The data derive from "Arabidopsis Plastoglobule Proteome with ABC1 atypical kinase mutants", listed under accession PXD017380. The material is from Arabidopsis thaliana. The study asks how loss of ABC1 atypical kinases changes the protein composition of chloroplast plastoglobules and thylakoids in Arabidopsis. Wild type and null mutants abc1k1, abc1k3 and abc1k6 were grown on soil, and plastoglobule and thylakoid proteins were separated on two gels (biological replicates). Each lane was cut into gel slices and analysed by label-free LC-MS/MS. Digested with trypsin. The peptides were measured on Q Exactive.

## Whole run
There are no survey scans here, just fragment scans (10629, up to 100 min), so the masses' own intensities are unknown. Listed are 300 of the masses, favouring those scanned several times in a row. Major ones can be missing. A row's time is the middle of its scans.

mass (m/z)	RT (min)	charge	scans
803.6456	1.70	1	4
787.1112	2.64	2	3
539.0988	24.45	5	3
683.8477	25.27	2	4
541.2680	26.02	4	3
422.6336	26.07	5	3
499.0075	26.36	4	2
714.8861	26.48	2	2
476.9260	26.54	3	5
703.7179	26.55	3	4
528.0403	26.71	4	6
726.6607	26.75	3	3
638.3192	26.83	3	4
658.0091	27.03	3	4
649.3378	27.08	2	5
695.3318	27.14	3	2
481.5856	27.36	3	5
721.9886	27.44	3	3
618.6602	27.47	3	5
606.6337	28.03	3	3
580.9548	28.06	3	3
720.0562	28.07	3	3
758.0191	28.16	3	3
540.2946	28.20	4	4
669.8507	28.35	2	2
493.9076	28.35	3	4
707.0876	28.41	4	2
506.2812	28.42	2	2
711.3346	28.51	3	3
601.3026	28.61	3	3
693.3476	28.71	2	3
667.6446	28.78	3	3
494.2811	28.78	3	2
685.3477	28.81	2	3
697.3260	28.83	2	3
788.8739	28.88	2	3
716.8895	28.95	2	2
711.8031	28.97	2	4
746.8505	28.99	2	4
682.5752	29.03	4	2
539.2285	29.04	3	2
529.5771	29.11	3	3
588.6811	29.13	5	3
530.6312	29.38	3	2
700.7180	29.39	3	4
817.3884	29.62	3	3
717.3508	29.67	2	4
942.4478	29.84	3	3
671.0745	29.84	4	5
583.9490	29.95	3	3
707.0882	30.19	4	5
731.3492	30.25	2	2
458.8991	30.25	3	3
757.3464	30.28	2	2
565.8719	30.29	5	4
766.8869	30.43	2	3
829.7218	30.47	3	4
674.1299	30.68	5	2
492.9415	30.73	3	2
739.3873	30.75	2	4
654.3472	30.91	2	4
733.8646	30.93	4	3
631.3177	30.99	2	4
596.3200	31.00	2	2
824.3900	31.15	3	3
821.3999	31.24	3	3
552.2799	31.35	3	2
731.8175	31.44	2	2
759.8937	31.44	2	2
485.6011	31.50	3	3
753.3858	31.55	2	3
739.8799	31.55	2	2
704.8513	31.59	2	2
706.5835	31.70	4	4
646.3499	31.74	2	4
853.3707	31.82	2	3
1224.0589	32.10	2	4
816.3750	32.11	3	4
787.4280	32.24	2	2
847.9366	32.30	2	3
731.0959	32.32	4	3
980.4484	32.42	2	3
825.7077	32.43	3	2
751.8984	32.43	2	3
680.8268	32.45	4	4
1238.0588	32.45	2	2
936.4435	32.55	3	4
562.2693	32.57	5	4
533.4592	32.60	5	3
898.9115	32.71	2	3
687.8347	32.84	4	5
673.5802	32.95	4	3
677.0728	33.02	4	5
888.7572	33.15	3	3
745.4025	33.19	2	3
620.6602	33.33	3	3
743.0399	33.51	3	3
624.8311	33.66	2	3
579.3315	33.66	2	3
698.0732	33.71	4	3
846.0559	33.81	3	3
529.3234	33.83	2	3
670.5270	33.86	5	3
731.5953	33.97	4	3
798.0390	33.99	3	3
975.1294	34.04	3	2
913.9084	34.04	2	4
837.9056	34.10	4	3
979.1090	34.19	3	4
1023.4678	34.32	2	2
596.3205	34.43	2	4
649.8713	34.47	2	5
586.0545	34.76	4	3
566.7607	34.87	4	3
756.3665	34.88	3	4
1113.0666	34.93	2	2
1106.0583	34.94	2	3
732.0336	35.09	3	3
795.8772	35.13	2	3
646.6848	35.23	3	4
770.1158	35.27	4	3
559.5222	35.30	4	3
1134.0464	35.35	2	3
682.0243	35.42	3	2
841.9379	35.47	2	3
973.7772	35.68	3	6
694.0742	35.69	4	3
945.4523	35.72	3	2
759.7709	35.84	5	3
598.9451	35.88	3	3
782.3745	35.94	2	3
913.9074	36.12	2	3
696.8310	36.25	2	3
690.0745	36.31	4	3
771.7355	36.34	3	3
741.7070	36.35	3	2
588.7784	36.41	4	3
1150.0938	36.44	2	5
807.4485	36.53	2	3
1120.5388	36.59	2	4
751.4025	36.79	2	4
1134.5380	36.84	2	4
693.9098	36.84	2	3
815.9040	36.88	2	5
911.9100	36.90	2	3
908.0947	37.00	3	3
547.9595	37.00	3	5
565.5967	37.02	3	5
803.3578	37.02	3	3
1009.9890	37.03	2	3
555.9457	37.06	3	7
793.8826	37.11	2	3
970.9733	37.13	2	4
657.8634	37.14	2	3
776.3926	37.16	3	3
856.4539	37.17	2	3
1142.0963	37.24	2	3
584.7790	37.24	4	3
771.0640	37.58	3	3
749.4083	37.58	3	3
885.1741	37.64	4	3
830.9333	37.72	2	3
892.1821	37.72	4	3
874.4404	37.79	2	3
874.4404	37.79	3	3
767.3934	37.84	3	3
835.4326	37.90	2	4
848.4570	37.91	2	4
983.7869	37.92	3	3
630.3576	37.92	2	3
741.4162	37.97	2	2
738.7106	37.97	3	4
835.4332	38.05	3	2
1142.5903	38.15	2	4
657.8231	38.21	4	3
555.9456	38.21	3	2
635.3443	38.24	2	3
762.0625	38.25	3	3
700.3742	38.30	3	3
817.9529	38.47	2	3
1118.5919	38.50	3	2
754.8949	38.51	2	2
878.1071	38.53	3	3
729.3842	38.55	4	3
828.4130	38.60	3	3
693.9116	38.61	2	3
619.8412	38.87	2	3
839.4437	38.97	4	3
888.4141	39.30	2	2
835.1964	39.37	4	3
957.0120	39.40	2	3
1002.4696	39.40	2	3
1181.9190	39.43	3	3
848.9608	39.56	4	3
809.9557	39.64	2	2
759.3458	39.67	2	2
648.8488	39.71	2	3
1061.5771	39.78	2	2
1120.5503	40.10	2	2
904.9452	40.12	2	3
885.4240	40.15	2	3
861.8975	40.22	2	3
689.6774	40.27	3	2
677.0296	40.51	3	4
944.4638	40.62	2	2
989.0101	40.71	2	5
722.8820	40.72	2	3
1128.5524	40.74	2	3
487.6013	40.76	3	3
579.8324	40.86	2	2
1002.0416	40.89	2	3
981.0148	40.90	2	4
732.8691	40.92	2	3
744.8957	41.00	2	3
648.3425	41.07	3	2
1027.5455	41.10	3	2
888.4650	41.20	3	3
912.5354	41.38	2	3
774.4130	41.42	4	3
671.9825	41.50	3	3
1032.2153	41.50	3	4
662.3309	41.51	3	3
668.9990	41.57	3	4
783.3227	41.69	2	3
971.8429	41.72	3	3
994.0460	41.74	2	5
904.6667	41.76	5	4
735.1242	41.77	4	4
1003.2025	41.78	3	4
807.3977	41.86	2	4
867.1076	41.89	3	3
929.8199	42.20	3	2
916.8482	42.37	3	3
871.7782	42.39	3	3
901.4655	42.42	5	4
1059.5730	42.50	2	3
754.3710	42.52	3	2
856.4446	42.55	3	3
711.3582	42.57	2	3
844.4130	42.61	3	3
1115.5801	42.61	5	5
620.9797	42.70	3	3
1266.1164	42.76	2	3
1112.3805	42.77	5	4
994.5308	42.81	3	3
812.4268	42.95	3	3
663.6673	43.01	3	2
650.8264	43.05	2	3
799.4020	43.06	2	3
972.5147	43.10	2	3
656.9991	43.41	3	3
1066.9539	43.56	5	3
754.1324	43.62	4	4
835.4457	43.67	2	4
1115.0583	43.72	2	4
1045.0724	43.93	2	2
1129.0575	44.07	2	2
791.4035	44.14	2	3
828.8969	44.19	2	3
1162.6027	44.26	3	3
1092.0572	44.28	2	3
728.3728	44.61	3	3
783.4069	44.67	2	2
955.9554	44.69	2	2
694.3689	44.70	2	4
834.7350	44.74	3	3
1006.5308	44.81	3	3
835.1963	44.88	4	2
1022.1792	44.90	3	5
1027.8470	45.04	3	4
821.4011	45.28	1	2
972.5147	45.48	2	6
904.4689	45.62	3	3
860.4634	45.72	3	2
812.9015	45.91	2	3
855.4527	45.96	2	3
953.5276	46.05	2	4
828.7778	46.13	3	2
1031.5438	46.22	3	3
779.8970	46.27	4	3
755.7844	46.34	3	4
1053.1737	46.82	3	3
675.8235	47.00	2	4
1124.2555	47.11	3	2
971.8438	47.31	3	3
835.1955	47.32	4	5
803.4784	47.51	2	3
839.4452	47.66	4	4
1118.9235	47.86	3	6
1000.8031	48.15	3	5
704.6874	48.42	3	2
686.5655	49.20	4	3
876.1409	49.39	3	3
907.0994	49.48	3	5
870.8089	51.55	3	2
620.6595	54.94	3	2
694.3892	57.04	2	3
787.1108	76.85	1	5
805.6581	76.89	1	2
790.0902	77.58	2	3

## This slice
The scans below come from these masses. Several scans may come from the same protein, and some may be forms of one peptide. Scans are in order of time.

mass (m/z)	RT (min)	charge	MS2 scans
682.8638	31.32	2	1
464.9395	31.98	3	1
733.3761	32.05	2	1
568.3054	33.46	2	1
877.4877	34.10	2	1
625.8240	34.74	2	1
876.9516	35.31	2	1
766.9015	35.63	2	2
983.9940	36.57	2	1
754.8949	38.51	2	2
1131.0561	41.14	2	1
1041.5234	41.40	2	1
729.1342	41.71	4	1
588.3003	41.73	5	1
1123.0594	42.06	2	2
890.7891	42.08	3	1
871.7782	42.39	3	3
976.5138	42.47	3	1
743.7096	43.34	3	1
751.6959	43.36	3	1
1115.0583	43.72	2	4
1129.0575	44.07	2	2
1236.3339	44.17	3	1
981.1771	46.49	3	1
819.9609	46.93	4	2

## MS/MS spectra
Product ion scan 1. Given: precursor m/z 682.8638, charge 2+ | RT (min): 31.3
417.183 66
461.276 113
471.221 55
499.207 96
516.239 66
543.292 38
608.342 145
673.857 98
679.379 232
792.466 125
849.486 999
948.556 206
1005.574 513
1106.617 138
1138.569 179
Peak annotations:
* 461.276 = y5
* 608.342 = y6
* 679.379 = y7
* 792.466 = y8
* 849.486 = y9
* 948.556 = y10
* 1005.574 = y11
* 1106.617 = y12
* 516.239 = b6
* 673.857 = precursor-H2O 2+
Interpretation: SGNTGVGLAFTAAAK
Posterior probability: 99%
Also possible: n/a

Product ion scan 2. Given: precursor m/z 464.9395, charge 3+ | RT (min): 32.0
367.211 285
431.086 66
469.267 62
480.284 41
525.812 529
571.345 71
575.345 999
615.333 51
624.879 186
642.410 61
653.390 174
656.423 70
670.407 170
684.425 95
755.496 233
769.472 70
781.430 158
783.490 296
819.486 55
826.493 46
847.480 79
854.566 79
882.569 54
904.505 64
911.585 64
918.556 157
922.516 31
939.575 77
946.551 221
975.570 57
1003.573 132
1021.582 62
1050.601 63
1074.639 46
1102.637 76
Peak annotations:
* 480.284 = y4
* 781.430 = y7
* 469.267 = y8 2+
* 525.812 = y9 2+
* 575.345 = y10 2+
* 624.879 = y11 2+
* 653.390 = y12 2+
Interpretation: SGVVLRPGFIYGK
Posterior probability: 99%
Also possible: n/a

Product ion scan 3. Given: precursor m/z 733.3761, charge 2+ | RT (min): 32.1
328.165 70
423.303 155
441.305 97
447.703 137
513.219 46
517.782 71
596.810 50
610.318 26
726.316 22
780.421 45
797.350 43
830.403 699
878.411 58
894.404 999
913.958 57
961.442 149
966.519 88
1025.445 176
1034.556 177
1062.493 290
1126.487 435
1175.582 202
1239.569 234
Peak annotations:
* 726.316 = y6
* 797.350 = y7
* 894.404 = y8
* 447.703 = y8 2+
* 1025.445 = y9
* 513.219 = y9 2+
* 1126.487 = y10
* 1239.569 = y11
* 441.305 = b4
* 830.403 = y8-CH4SO
* 961.442 = y9-CH4SO
* 1062.493 = y10-CH4SO
* 423.303 = b4-H2O
Interpretation: LIITMPASM[Oxidation]STER
Posterior probability: 99%
Also possible: n/a

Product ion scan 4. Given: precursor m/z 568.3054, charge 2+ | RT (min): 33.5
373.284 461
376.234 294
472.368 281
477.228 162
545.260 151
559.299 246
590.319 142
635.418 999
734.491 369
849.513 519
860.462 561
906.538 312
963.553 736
Peak annotations:
* 373.284 = y3
* 635.418 = y5
* 734.491 = y6
* 849.513 = y7
* 906.538 = y8
* 963.553 = y9
* 559.299 = precursor-H2O 2+
Interpretation: GDGGS[Formyl]VYVLIK
Posterior probability: 90%
Also possible: n/a

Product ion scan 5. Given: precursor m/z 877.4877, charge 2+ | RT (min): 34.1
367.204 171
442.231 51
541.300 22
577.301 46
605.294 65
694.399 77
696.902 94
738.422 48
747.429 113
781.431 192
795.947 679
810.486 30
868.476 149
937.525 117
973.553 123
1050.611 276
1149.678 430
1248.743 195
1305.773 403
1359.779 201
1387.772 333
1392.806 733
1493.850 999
Peak annotations:
* 367.204 = y3
* 781.431 = y7
* 937.525 = y8
* 1050.611 = y9
* 1149.678 = y10
* 1248.743 = y11
* 1305.773 = y12
* 1392.806 = y13
* 696.902 = y13 2+
* 1493.850 = y14
* 747.429 = y14 2+
* 795.947 = y15 2+
* 605.294 = b6
* 973.553 = b9
* 1387.772 = b13
* 694.399 = b13 2+
* 738.422 = y14-H2O 2+
* 577.301 = a6
* 1359.779 = a13
* 868.476 = precursor-H2O 2+
* 442.231 = int(PTSGV)
* 541.300 = int(PTSGVV)
Interpretation: YPTSGVVLRPGFIYGK
Posterior probability: 99%
Also possible: n/a

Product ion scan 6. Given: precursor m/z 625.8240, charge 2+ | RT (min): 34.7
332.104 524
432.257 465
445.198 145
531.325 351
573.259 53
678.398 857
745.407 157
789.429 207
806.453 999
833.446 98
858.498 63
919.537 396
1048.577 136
Peak annotations:
* 432.257 = y4
* 531.325 = y5
* 678.398 = y6
* 806.453 = y7
* 919.537 = y8
* 1048.577 = y9
* 332.104 = b3
* 445.198 = b4
* 573.259 = b5
* 789.429 = y7-NH3
Interpretation: SDELQFVGISR
Posterior probability: 99%
Also possible: n/a

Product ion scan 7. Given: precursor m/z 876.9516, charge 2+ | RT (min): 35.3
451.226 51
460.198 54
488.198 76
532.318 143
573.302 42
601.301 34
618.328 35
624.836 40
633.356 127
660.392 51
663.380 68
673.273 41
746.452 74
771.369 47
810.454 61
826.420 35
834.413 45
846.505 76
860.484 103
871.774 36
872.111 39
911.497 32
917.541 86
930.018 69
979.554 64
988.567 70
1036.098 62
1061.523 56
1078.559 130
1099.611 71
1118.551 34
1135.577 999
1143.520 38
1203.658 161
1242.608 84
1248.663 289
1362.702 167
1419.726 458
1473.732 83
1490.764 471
Peak annotations:
* 532.318 = y5
* 633.356 = y6
* 746.452 = y7
* 860.484 = y8
* 1078.559 = y9
* 1135.577 = y10
* 1248.663 = y11
* 624.836 = y11 2+
* 1362.702 = y12
* 1419.726 = y13
* 1490.764 = y14
* 618.328 = b6
* 1061.523 = y9-NH3
* 1118.551 = y10-NH3
* 1473.732 = y14-NH3
* 601.301 = b6-NH3
Interpretation: VYAGNLGW[Dioxidation]NLTSQGLK
Posterior probability: 90%
Also possible: n/a

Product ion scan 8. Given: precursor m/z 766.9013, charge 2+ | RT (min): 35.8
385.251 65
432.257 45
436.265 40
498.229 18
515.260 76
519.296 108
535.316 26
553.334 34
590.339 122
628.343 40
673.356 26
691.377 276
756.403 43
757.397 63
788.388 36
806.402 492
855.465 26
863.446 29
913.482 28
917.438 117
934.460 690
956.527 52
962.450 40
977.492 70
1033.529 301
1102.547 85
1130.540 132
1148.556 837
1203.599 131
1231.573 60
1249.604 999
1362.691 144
Peak annotations:
* 432.257 = y4
* 691.377 = y7
* 806.402 = y8
* 934.460 = y9
* 1033.529 = y10
* 1148.556 = y11
* 1249.604 = y12
* 1362.691 = y13
* 788.388 = y8-H2O
* 917.438 = y9-NH3
* 1130.540 = y11-H2O
Interpretation: GLLTS[Formyl]VQDTASSVAR
Posterior probability: 90%
Also possible: n/a

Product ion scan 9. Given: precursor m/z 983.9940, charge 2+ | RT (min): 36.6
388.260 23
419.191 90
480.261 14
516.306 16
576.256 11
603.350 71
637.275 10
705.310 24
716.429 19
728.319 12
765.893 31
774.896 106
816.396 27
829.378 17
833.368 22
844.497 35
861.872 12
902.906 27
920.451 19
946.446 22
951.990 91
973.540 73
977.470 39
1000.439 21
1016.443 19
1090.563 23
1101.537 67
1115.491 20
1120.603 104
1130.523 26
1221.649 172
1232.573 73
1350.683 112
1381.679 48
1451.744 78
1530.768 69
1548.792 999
Peak annotations:
* 388.260 = y4
* 516.306 = y5
* 603.350 = y6
* 716.429 = y7
* 844.497 = y8
* 973.540 = y9
* 1120.603 = y10
* 1221.649 = y11
* 1350.683 = y12
* 1451.744 = y13
* 1548.792 = y14
* 774.896 = y14 2+
* 419.191 = b4
* 1530.768 = y14-H2O
* 765.893 = y14-H2O 2+
* 728.319 = b7-H2O
* 829.378 = b8-H2O
* 951.990 = precursor-CH4SO 2+
* 705.310 = int(PTETFE)
Interpretation: LTGM[Oxidation]PTETFEQISQAVAK
Posterior probability: 99%
Also possible: n/a

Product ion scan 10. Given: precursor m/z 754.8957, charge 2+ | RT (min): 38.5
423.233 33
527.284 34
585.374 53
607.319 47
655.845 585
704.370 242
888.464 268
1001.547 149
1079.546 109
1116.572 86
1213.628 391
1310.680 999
Peak annotations:
* 888.464 = y8
* 1001.547 = y9
* 1116.572 = y10
* 1213.628 = y11
* 607.319 = y11 2+
* 1310.680 = y12
* 655.845 = y12 2+
Interpretation: TPPPDLPSMLLDGR
Posterior probability: 90%
Also possible: n/a

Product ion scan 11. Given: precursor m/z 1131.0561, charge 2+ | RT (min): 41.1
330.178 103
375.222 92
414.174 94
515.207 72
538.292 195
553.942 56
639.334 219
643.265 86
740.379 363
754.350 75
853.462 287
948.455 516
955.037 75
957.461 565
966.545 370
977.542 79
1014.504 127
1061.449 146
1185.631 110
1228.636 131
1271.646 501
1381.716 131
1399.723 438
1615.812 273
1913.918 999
Peak annotations:
* 375.222 = y3
* 538.292 = y4
* 639.334 = y5
* 740.379 = y6
* 853.462 = y7
* 966.545 = y8
* 1271.646 = y10
* 1399.723 = y11
* 1913.918 = y16
* 957.461 = y16 2+
* 1381.716 = y11-H2O
* 948.455 = y16-H2O 2+
* 330.178 = b3-H2O
* 515.207 = int(PSDNT)
* 643.265 = int(PSDNTQ)
Interpretation: FSLPSDNTQSW[Dioxidation]LLTTYLDK
Posterior probability: 90%
Also possible: n/a

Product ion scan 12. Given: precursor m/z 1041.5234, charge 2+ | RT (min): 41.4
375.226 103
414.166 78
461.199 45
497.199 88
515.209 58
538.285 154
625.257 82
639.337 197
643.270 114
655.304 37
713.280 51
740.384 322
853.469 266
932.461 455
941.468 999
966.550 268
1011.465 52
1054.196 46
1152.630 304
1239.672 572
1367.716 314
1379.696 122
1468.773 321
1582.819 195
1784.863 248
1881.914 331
Relative to scan 11, this peptide measures about 179.07 Da lighter. Shared peaks include that scan's y3, y4, y5, y6, y7 and y8.
Peak annotations:
* 375.226 = y3
* 538.285 = y4
* 639.337 = y5
* 740.384 = y6
* 853.469 = y7
* 966.550 = y8
* 1152.630 = y9
* 1239.672 = y10
* 1367.716 = y11
* 1468.773 = y12
* 1582.819 = y13
* 1784.863 = y15
* 1881.914 = y16
* 941.468 = y16 2+
* 932.461 = y16-H2O 2+
* 414.166 = int(PSDN)
* 515.209 = int(PSDNT)
* 643.270 = int(PSDNTQ)
Interpretation: SLPSDNTQSWLLTTYLDK
Posterior probability: 99%
Also possible: n/a

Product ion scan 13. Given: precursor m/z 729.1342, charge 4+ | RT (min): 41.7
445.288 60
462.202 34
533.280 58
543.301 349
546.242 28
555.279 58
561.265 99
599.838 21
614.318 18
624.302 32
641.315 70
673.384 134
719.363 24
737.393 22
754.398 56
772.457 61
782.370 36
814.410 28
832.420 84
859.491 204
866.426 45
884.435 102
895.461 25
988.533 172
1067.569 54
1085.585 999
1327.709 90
Peak annotations:
* 673.384 = y6
* 772.457 = y7
* 859.491 = y8
* 988.533 = y9
* 1085.585 = y10
* 543.301 = y10 2+
* 599.838 = y11 2+
* 1327.709 = y12
* 462.202 = b4
* 561.265 = b5
* 832.420 = b8
* 1067.569 = y10-H2O
* 814.410 = b8-H2O
* 555.279 = int(PQLTD)
* 641.315 = int(PESVEV)
Interpretation: FEQGVIGTPQLTDSIEIPESVEVLGQK
Posterior probability: 90%
Also possible: n/a

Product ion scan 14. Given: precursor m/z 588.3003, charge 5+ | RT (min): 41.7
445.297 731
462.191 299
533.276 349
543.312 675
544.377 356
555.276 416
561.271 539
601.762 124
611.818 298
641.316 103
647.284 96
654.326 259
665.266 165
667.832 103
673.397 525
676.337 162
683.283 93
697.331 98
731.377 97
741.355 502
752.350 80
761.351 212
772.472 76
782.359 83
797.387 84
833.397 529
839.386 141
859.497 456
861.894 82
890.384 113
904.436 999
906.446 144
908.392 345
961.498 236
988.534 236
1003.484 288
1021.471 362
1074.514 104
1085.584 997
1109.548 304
Peak annotations:
* 673.397 = y6
* 772.472 = y7
* 859.497 = y8
* 1109.548 = y10
* 555.276 = y10 2+
* 611.818 = y11 2+
* 676.337 = y12 2+
* 462.191 = b4
* 561.271 = b5
* 731.377 = b7
* 667.832 = y12-NH3 2+
* 533.276 = a5
Interpretation: FEQGVIGTPQLTDSIEIPESVEVLGQK, carrying an aluminium ion in place of three protons (+23.958 Da) at an undetermined site
Posterior probability: 40%
Also possible: n/a

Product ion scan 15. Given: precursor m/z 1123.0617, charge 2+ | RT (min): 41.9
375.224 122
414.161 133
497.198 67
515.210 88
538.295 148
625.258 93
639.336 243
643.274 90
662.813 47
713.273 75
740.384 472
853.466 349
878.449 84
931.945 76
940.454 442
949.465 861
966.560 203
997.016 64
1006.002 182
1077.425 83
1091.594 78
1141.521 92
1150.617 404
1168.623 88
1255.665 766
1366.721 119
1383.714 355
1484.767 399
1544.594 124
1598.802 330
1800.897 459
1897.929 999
Against scan 11, the neutral mass is about 15.99 Da lighter. The peaks in common include that scan's y3, y4, y5, y6, y7 and y8. Shifted by that mass, divided by the ion's charge: that scan's y10 to 1255.665, y11 to 1383.714, y16 to 1897.929, y16 2+ to 949.465.
Peak annotations:
* 375.224 = y3
* 538.295 = y4
* 639.336 = y5
* 740.384 = y6
* 853.466 = y7
* 966.560 = y8
* 1168.623 = y9
* 1255.665 = y10
* 1383.714 = y11
* 1484.767 = y12
* 1598.802 = y13
* 1800.897 = y15
* 1897.929 = y16
* 949.465 = y16 2+
* 1006.002 = y17 2+
* 1150.617 = y9-H2O
* 940.454 = y16-H2O 2+
* 997.016 = y17-H2O 2+
* 414.161 = int(PSDN)
* 515.210 = int(PSDNT)
* 643.274 = int(PSDNTQ)
Interpretation: FSLPSDNTQSW[Oxidation]LLTTYLDK
Posterior probability: 90%
Also possible: n/a

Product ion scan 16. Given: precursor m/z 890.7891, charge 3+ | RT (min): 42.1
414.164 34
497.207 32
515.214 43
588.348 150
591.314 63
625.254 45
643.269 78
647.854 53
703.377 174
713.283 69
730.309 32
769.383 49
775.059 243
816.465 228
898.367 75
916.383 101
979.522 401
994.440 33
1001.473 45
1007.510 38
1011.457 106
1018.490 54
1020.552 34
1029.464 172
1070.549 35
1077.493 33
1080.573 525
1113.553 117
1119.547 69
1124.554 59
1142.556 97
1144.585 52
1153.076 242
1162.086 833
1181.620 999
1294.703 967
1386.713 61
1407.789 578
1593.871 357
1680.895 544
Compared with scan 15, this peptide measures about 425.24 Da heavier. Shifted by that mass, divided by the ion's charge: that scan's y9 to 1593.871 (y12 here), y10 to 1680.895 (y13 here), y16 2+ to 1162.086 (y19 2+ here).
Peak annotations:
* 588.348 = y4
* 703.377 = y5
* 816.465 = y6
* 979.522 = y7
* 1080.573 = y8
* 1181.620 = y9
* 591.314 = y9 2+
* 1294.703 = y10
* 647.854 = y10 2+
* 1407.789 = y11
* 1593.871 = y12
* 1680.895 = y13
* 1113.553 = y18 2+
* 1162.086 = y19 2+
* 775.059 = y19 3+
* 1077.493 = b10
* 1153.076 = y19-H2O 2+
* 414.164 = int(PSDN)
* 515.214 = int(PSDNT)
* 643.269 = int(PSDNTQ)
Interpretation: FSLPSDNTQSWLLTTYLDK[Carbamidomethyl]DLR
Posterior probability: 65%
Also possible: n/a

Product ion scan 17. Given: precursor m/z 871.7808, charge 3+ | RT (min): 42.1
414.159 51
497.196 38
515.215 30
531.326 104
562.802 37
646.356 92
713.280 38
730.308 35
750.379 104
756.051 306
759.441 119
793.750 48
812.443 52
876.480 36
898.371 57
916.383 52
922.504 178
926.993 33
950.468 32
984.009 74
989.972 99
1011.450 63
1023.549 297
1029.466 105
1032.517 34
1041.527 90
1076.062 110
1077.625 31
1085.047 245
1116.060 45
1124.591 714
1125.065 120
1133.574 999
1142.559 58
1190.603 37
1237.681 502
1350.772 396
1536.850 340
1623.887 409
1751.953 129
Relative to scan 11, the neutral mass is about 352.22 Da heavier. Shifted by that mass, divided by the ion's charge: that scan's y10 to 1623.887 (y13 here), y11 to 1751.953 (y14 here), y16 2+ to 1133.574 (y19 2+ here).
Peak annotations:
* 531.326 = y4
* 646.356 = y5
* 759.441 = y6
* 922.504 = y7
* 1023.549 = y8
* 1124.591 = y9
* 562.802 = y9 2+
* 1237.681 = y10
* 1350.772 = y11
* 1536.850 = y12
* 1623.887 = y13
* 812.443 = y13 2+
* 1751.953 = y14
* 876.480 = y14 2+
* 926.993 = y15 2+
* 984.009 = y16 2+
* 1041.527 = y17 2+
* 1085.047 = y18 2+
* 1133.574 = y19 2+
* 756.051 = y19 3+
* 793.750 = y20 3+
* 1032.517 = y17-H2O 2+
* 1125.065 = y19-NH3 2+
Interpretation: FSLPSDNTQSWLLTTYLDKDLR
Posterior probability: 99%
Also possible: n/a

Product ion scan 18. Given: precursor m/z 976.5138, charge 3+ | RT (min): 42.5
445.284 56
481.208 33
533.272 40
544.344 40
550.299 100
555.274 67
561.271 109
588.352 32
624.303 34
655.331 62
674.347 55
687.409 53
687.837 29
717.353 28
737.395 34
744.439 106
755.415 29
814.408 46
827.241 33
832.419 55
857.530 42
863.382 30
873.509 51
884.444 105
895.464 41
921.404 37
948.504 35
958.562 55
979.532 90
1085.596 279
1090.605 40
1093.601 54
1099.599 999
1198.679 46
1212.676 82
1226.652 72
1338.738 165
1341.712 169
Peak annotations:
* 445.284 = y4
* 544.344 = y5
* 687.409 = y6
* 873.509 = y8
* 1099.599 = y10
* 550.299 = y10 2+
* 1212.676 = y11
* 1341.712 = y12
* 561.271 = b5
* 674.347 = b6
* 832.419 = b8
* 814.408 = b8-H2O
* 533.272 = a5
* 555.274 = int(PQLTD)
* 655.331 = int(PESVE[Methyl]V)
Interpretation: FEQGVIGTPQLTDSIEIPESVE[Methyl]VLGQK
Posterior probability: 40%
Also possible: n/a

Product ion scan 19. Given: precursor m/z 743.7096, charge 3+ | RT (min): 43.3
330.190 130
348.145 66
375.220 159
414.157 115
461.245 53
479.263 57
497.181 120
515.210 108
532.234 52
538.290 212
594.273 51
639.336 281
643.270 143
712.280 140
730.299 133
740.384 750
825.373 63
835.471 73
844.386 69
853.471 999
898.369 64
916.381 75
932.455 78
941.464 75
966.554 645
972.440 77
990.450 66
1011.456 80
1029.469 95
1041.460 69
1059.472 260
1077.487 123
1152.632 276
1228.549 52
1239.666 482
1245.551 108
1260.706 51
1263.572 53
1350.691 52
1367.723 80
Against scan 15, the neutral mass is about 16.00 Da lighter. The peaks in common include scan 15's y3, y4, y5, y6, y7 and y8. Shifted by that mass, divided by the ion's charge: scan 15's y9 to 1152.632, y10 to 1239.666, y11 to 1367.723, y16 2+ to 941.464.
Peak annotations:
* 375.220 = y3
* 538.290 = y4
* 639.336 = y5
* 740.384 = y6
* 853.471 = y7
* 966.554 = y8
* 1152.632 = y9
* 1239.666 = y10
* 1367.723 = y11
* 941.464 = y16 2+
* 990.450 = b9
* 1077.487 = b10
* 1263.572 = b11
* 1350.691 = y11-NH3
* 932.455 = y16-H2O 2+
* 844.386 = b8-H2O
* 972.440 = b9-H2O
* 1059.472 = b10-H2O
* 1245.551 = b11-H2O
* 515.210 = int(PSDNT)
* 643.270 = int(PSDNTQ)
Interpretation: FSLPSDNTQSWLLTTYLDK
Posterior probability: 99%
Also possible: n/a

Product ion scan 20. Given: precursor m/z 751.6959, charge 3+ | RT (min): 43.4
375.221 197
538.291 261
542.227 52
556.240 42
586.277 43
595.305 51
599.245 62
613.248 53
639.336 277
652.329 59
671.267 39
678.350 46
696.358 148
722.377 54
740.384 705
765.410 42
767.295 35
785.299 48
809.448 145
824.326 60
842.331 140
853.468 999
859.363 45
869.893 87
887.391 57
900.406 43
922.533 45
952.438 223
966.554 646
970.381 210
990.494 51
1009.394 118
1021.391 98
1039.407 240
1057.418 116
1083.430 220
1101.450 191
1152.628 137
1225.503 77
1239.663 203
Against scan 19, this peptide measures about 23.96 Da heavier. Shared peaks include scan 19's y3, y4, y5, y6, y7, y8, y9 and y10. Moved by the same mass: scan 19's b10 to 1101.450.
Peak annotations:
* 375.221 = y3
* 538.291 = y4
* 639.336 = y5
* 740.384 = y6
* 853.468 = y7
* 966.554 = y8
* 1152.628 = y9
* 1239.663 = y10
* 671.267 = b6
* 785.299 = b7
* 1101.450 = b10
* 722.377 = y6-H2O
* 767.295 = b7-H2O
* 1083.430 = b10-H2O
Interpretation: FSLPSDNTQSWLLTTYLDK with an aluminium ion in place of three protons (+23.958 Da) (unlocalised)
Posterior probability: 90%
Also possible: n/a

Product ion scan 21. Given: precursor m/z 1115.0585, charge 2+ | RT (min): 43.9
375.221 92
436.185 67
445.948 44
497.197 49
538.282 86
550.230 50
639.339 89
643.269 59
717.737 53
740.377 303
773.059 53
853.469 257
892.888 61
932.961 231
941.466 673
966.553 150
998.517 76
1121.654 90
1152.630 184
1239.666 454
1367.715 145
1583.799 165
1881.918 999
The same neutral mass as scan 19, in a different charge state. Shared peaks include that scan's y5, y6, y7, y8, y9, y10, y11 and y16 2+.
Peak annotations:
* 375.221 = y3
* 538.282 = y4
* 639.339 = y5
* 740.377 = y6
* 853.469 = y7
* 966.553 = y8
* 1152.630 = y9
* 1239.666 = y10
* 1367.715 = y11
* 1881.918 = y16
* 941.466 = y16 2+
* 932.961 = y16-NH3 2+
* 643.269 = int(PSDNTQ)
Interpretation: FSLPSDNTQSWLLTTYLDK
Posterior probability: 99%
Also possible: n/a

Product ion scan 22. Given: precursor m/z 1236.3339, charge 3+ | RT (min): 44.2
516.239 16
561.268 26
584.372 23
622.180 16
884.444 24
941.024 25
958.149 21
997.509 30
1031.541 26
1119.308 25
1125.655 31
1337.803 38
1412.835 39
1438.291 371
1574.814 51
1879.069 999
Peak annotations:
* 584.372 = y5
* 1125.655 = y10
* 1337.803 = y12
* 1879.069 = y17
* 1438.291 = y26 2+
* 561.268 = b5
Interpretation: FEQGVIGTPQLTDSIEIPESVEVLGQKIDLNPIK
Posterior probability: 60%
Also possible: n/a

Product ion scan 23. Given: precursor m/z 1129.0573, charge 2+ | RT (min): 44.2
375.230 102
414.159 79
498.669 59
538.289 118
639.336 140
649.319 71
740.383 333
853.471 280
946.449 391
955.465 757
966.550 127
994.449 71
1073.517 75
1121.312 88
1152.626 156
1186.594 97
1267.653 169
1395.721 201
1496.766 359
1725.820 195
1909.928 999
Relative to scan 19, this peptide measures about 27.99 Da heavier. Shared peaks include that scan's y3, y4, y5, y6, y7, y8 and y9. Shifted by that mass, divided by the ion's charge: scan 19's y10 to 1267.653, y11 to 1395.721, y16 2+ to 955.465.
Peak annotations:
* 375.230 = y3
* 538.289 = y4
* 639.336 = y5
* 740.383 = y6
* 853.471 = y7
* 966.550 = y8
* 1152.626 = y9
* 1267.653 = y10
* 1395.721 = y11
* 1496.766 = y12
* 1725.820 = y14
* 1909.928 = y16
* 955.465 = y16 2+
* 946.449 = y16-H2O 2+
Interpretation: FSLPSDNTQS[Formyl]WLLTTYLDK
Posterior probability: 90%
Also possible: n/a

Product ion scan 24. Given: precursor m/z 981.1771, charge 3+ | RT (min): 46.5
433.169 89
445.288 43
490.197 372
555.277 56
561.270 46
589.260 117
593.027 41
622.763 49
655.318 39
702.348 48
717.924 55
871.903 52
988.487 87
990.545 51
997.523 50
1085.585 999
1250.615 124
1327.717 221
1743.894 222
Peak annotations:
* 1085.585 = y10
* 1327.717 = y12
* 1743.894 = y16
* 433.169 = b3
* 490.197 = b4
* 589.260 = b5
* 702.348 = b6
* 561.270 = a5
* 555.277 = int(PQLTD)
Interpretation: [Formyl]-FEQGVIGTPQLTDSIEIPESVEVLGQK
Posterior probability: 40%
Also possible: n/a

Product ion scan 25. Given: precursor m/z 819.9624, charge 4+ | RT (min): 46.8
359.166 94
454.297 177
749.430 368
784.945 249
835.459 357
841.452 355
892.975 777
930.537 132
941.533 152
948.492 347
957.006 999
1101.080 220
Peak annotations:
* 454.297 = y4
* 749.430 = y14 2+
* 784.945 = y15 2+
* 835.459 = y16 2+
* 892.975 = y17 2+
* 957.006 = y18 2+
* 948.492 = y18-NH3 2+
Interpretation: IDLNPIKGLLTSVQDTASSVARTISNQPPLK
Posterior probability: 60%
Also possible: n/a

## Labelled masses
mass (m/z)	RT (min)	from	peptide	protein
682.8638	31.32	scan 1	SGNTGVGLAFTAAAK	OASA1 (or a close relative)
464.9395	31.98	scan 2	SGVVLRPGFIYGK	At1g32220
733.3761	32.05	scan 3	LIITMPASM[Oxidation]STER	OASA1
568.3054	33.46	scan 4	GDGGS[Formyl]VYVLIK	PAP1
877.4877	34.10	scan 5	YPTSGVVLRPGFIYGK	At1g32220
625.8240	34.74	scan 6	SDELQFVGISR	GRXS16
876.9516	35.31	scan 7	VYAGNLGW[Dioxidation]NLTSQGLK	CP33
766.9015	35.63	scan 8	GLLTS[Formyl]VQDTASSVAR	PAP1 (or a close relative)
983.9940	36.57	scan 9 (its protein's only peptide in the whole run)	LTGM[Oxidation]PTETFEQISQAVAK	RBSK (rests on one peptide)
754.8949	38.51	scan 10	TPPPDLPSMLLDGR	CLPR3
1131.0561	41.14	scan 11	FSLPSDNTQSW[Dioxidation]LLTTYLDK	PAP1
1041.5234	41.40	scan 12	SLPSDNTQSWLLTTYLDK	PAP1
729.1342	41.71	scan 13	FEQGVIGTPQLTDSIEIPESVEVLGQK	PAP1
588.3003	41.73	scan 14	FEQGVIGTPQLTDSIEIPESVEVLGQK plus an aluminium ion in place of three protons (+23.958 Da), site not determined (only a guess)	PAP1, if the peptide is right
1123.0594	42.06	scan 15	FSLPSDNTQSW[Oxidation]LLTTYLDK	PAP1
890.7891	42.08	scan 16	FSLPSDNTQSWLLTTYLDK[Carbamidomethyl]DLR (uncertain)	PAP1, if the peptide is right
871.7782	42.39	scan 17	FSLPSDNTQSWLLTTYLDKDLR	PAP1
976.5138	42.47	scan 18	FEQGVIGTPQLTDSIEIPESVE[Methyl]VLGQK (only a guess)	PAP1, if the peptide is right
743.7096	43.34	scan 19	FSLPSDNTQSWLLTTYLDK	PAP1
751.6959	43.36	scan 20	FSLPSDNTQSWLLTTYLDK and an aluminium ion in place of three protons (+23.958 Da), position not fixed by the fragments	PAP1
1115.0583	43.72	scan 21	FSLPSDNTQSWLLTTYLDK	PAP1
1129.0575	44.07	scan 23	FSLPSDNTQS[Formyl]WLLTTYLDK	PAP1
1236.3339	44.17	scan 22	FEQGVIGTPQLTDSIEIPESVEVLGQKIDLNPIK (uncertain)	PAP1, if the peptide is right
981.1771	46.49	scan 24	[Formyl]-FEQGVIGTPQLTDSIEIPESVEVLGQK (only a guess)	PAP1, if the peptide is right
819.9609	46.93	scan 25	IDLNPIKGLLTSVQDTASSVARTISNQPPLK (uncertain)	PAP1, if the peptide is right

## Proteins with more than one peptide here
- Scans 1 and 3: 2 peptides of Cysteine synthase 1 (OASA1, P47998). These scans cover residues 75-89 and 93-105 of its 322 residues. 1 of the peptides could also come from a close relative.
- Scans 2 and 5: 2 peptides of Uncharacterized protein At1g32220, chloroplastic (At1g32220, Q9FVR6). These scans cover residues 200-215 of its 296 residues.
- Scans 4, 8, 11, 12, 13, 15, 17, 19, 20, 21 and 23: 6 peptides of Probable plastid-lipid-associated protein 1, chloroplastic (PAP1, O81439). These scans cover residues 217-243, 251-265, 275-296 and 300-310 of its 318 residues. 1 of the peptides could also come from a close relative. Scans 14, 16, 18, 22, 24 and 25 may belong here too.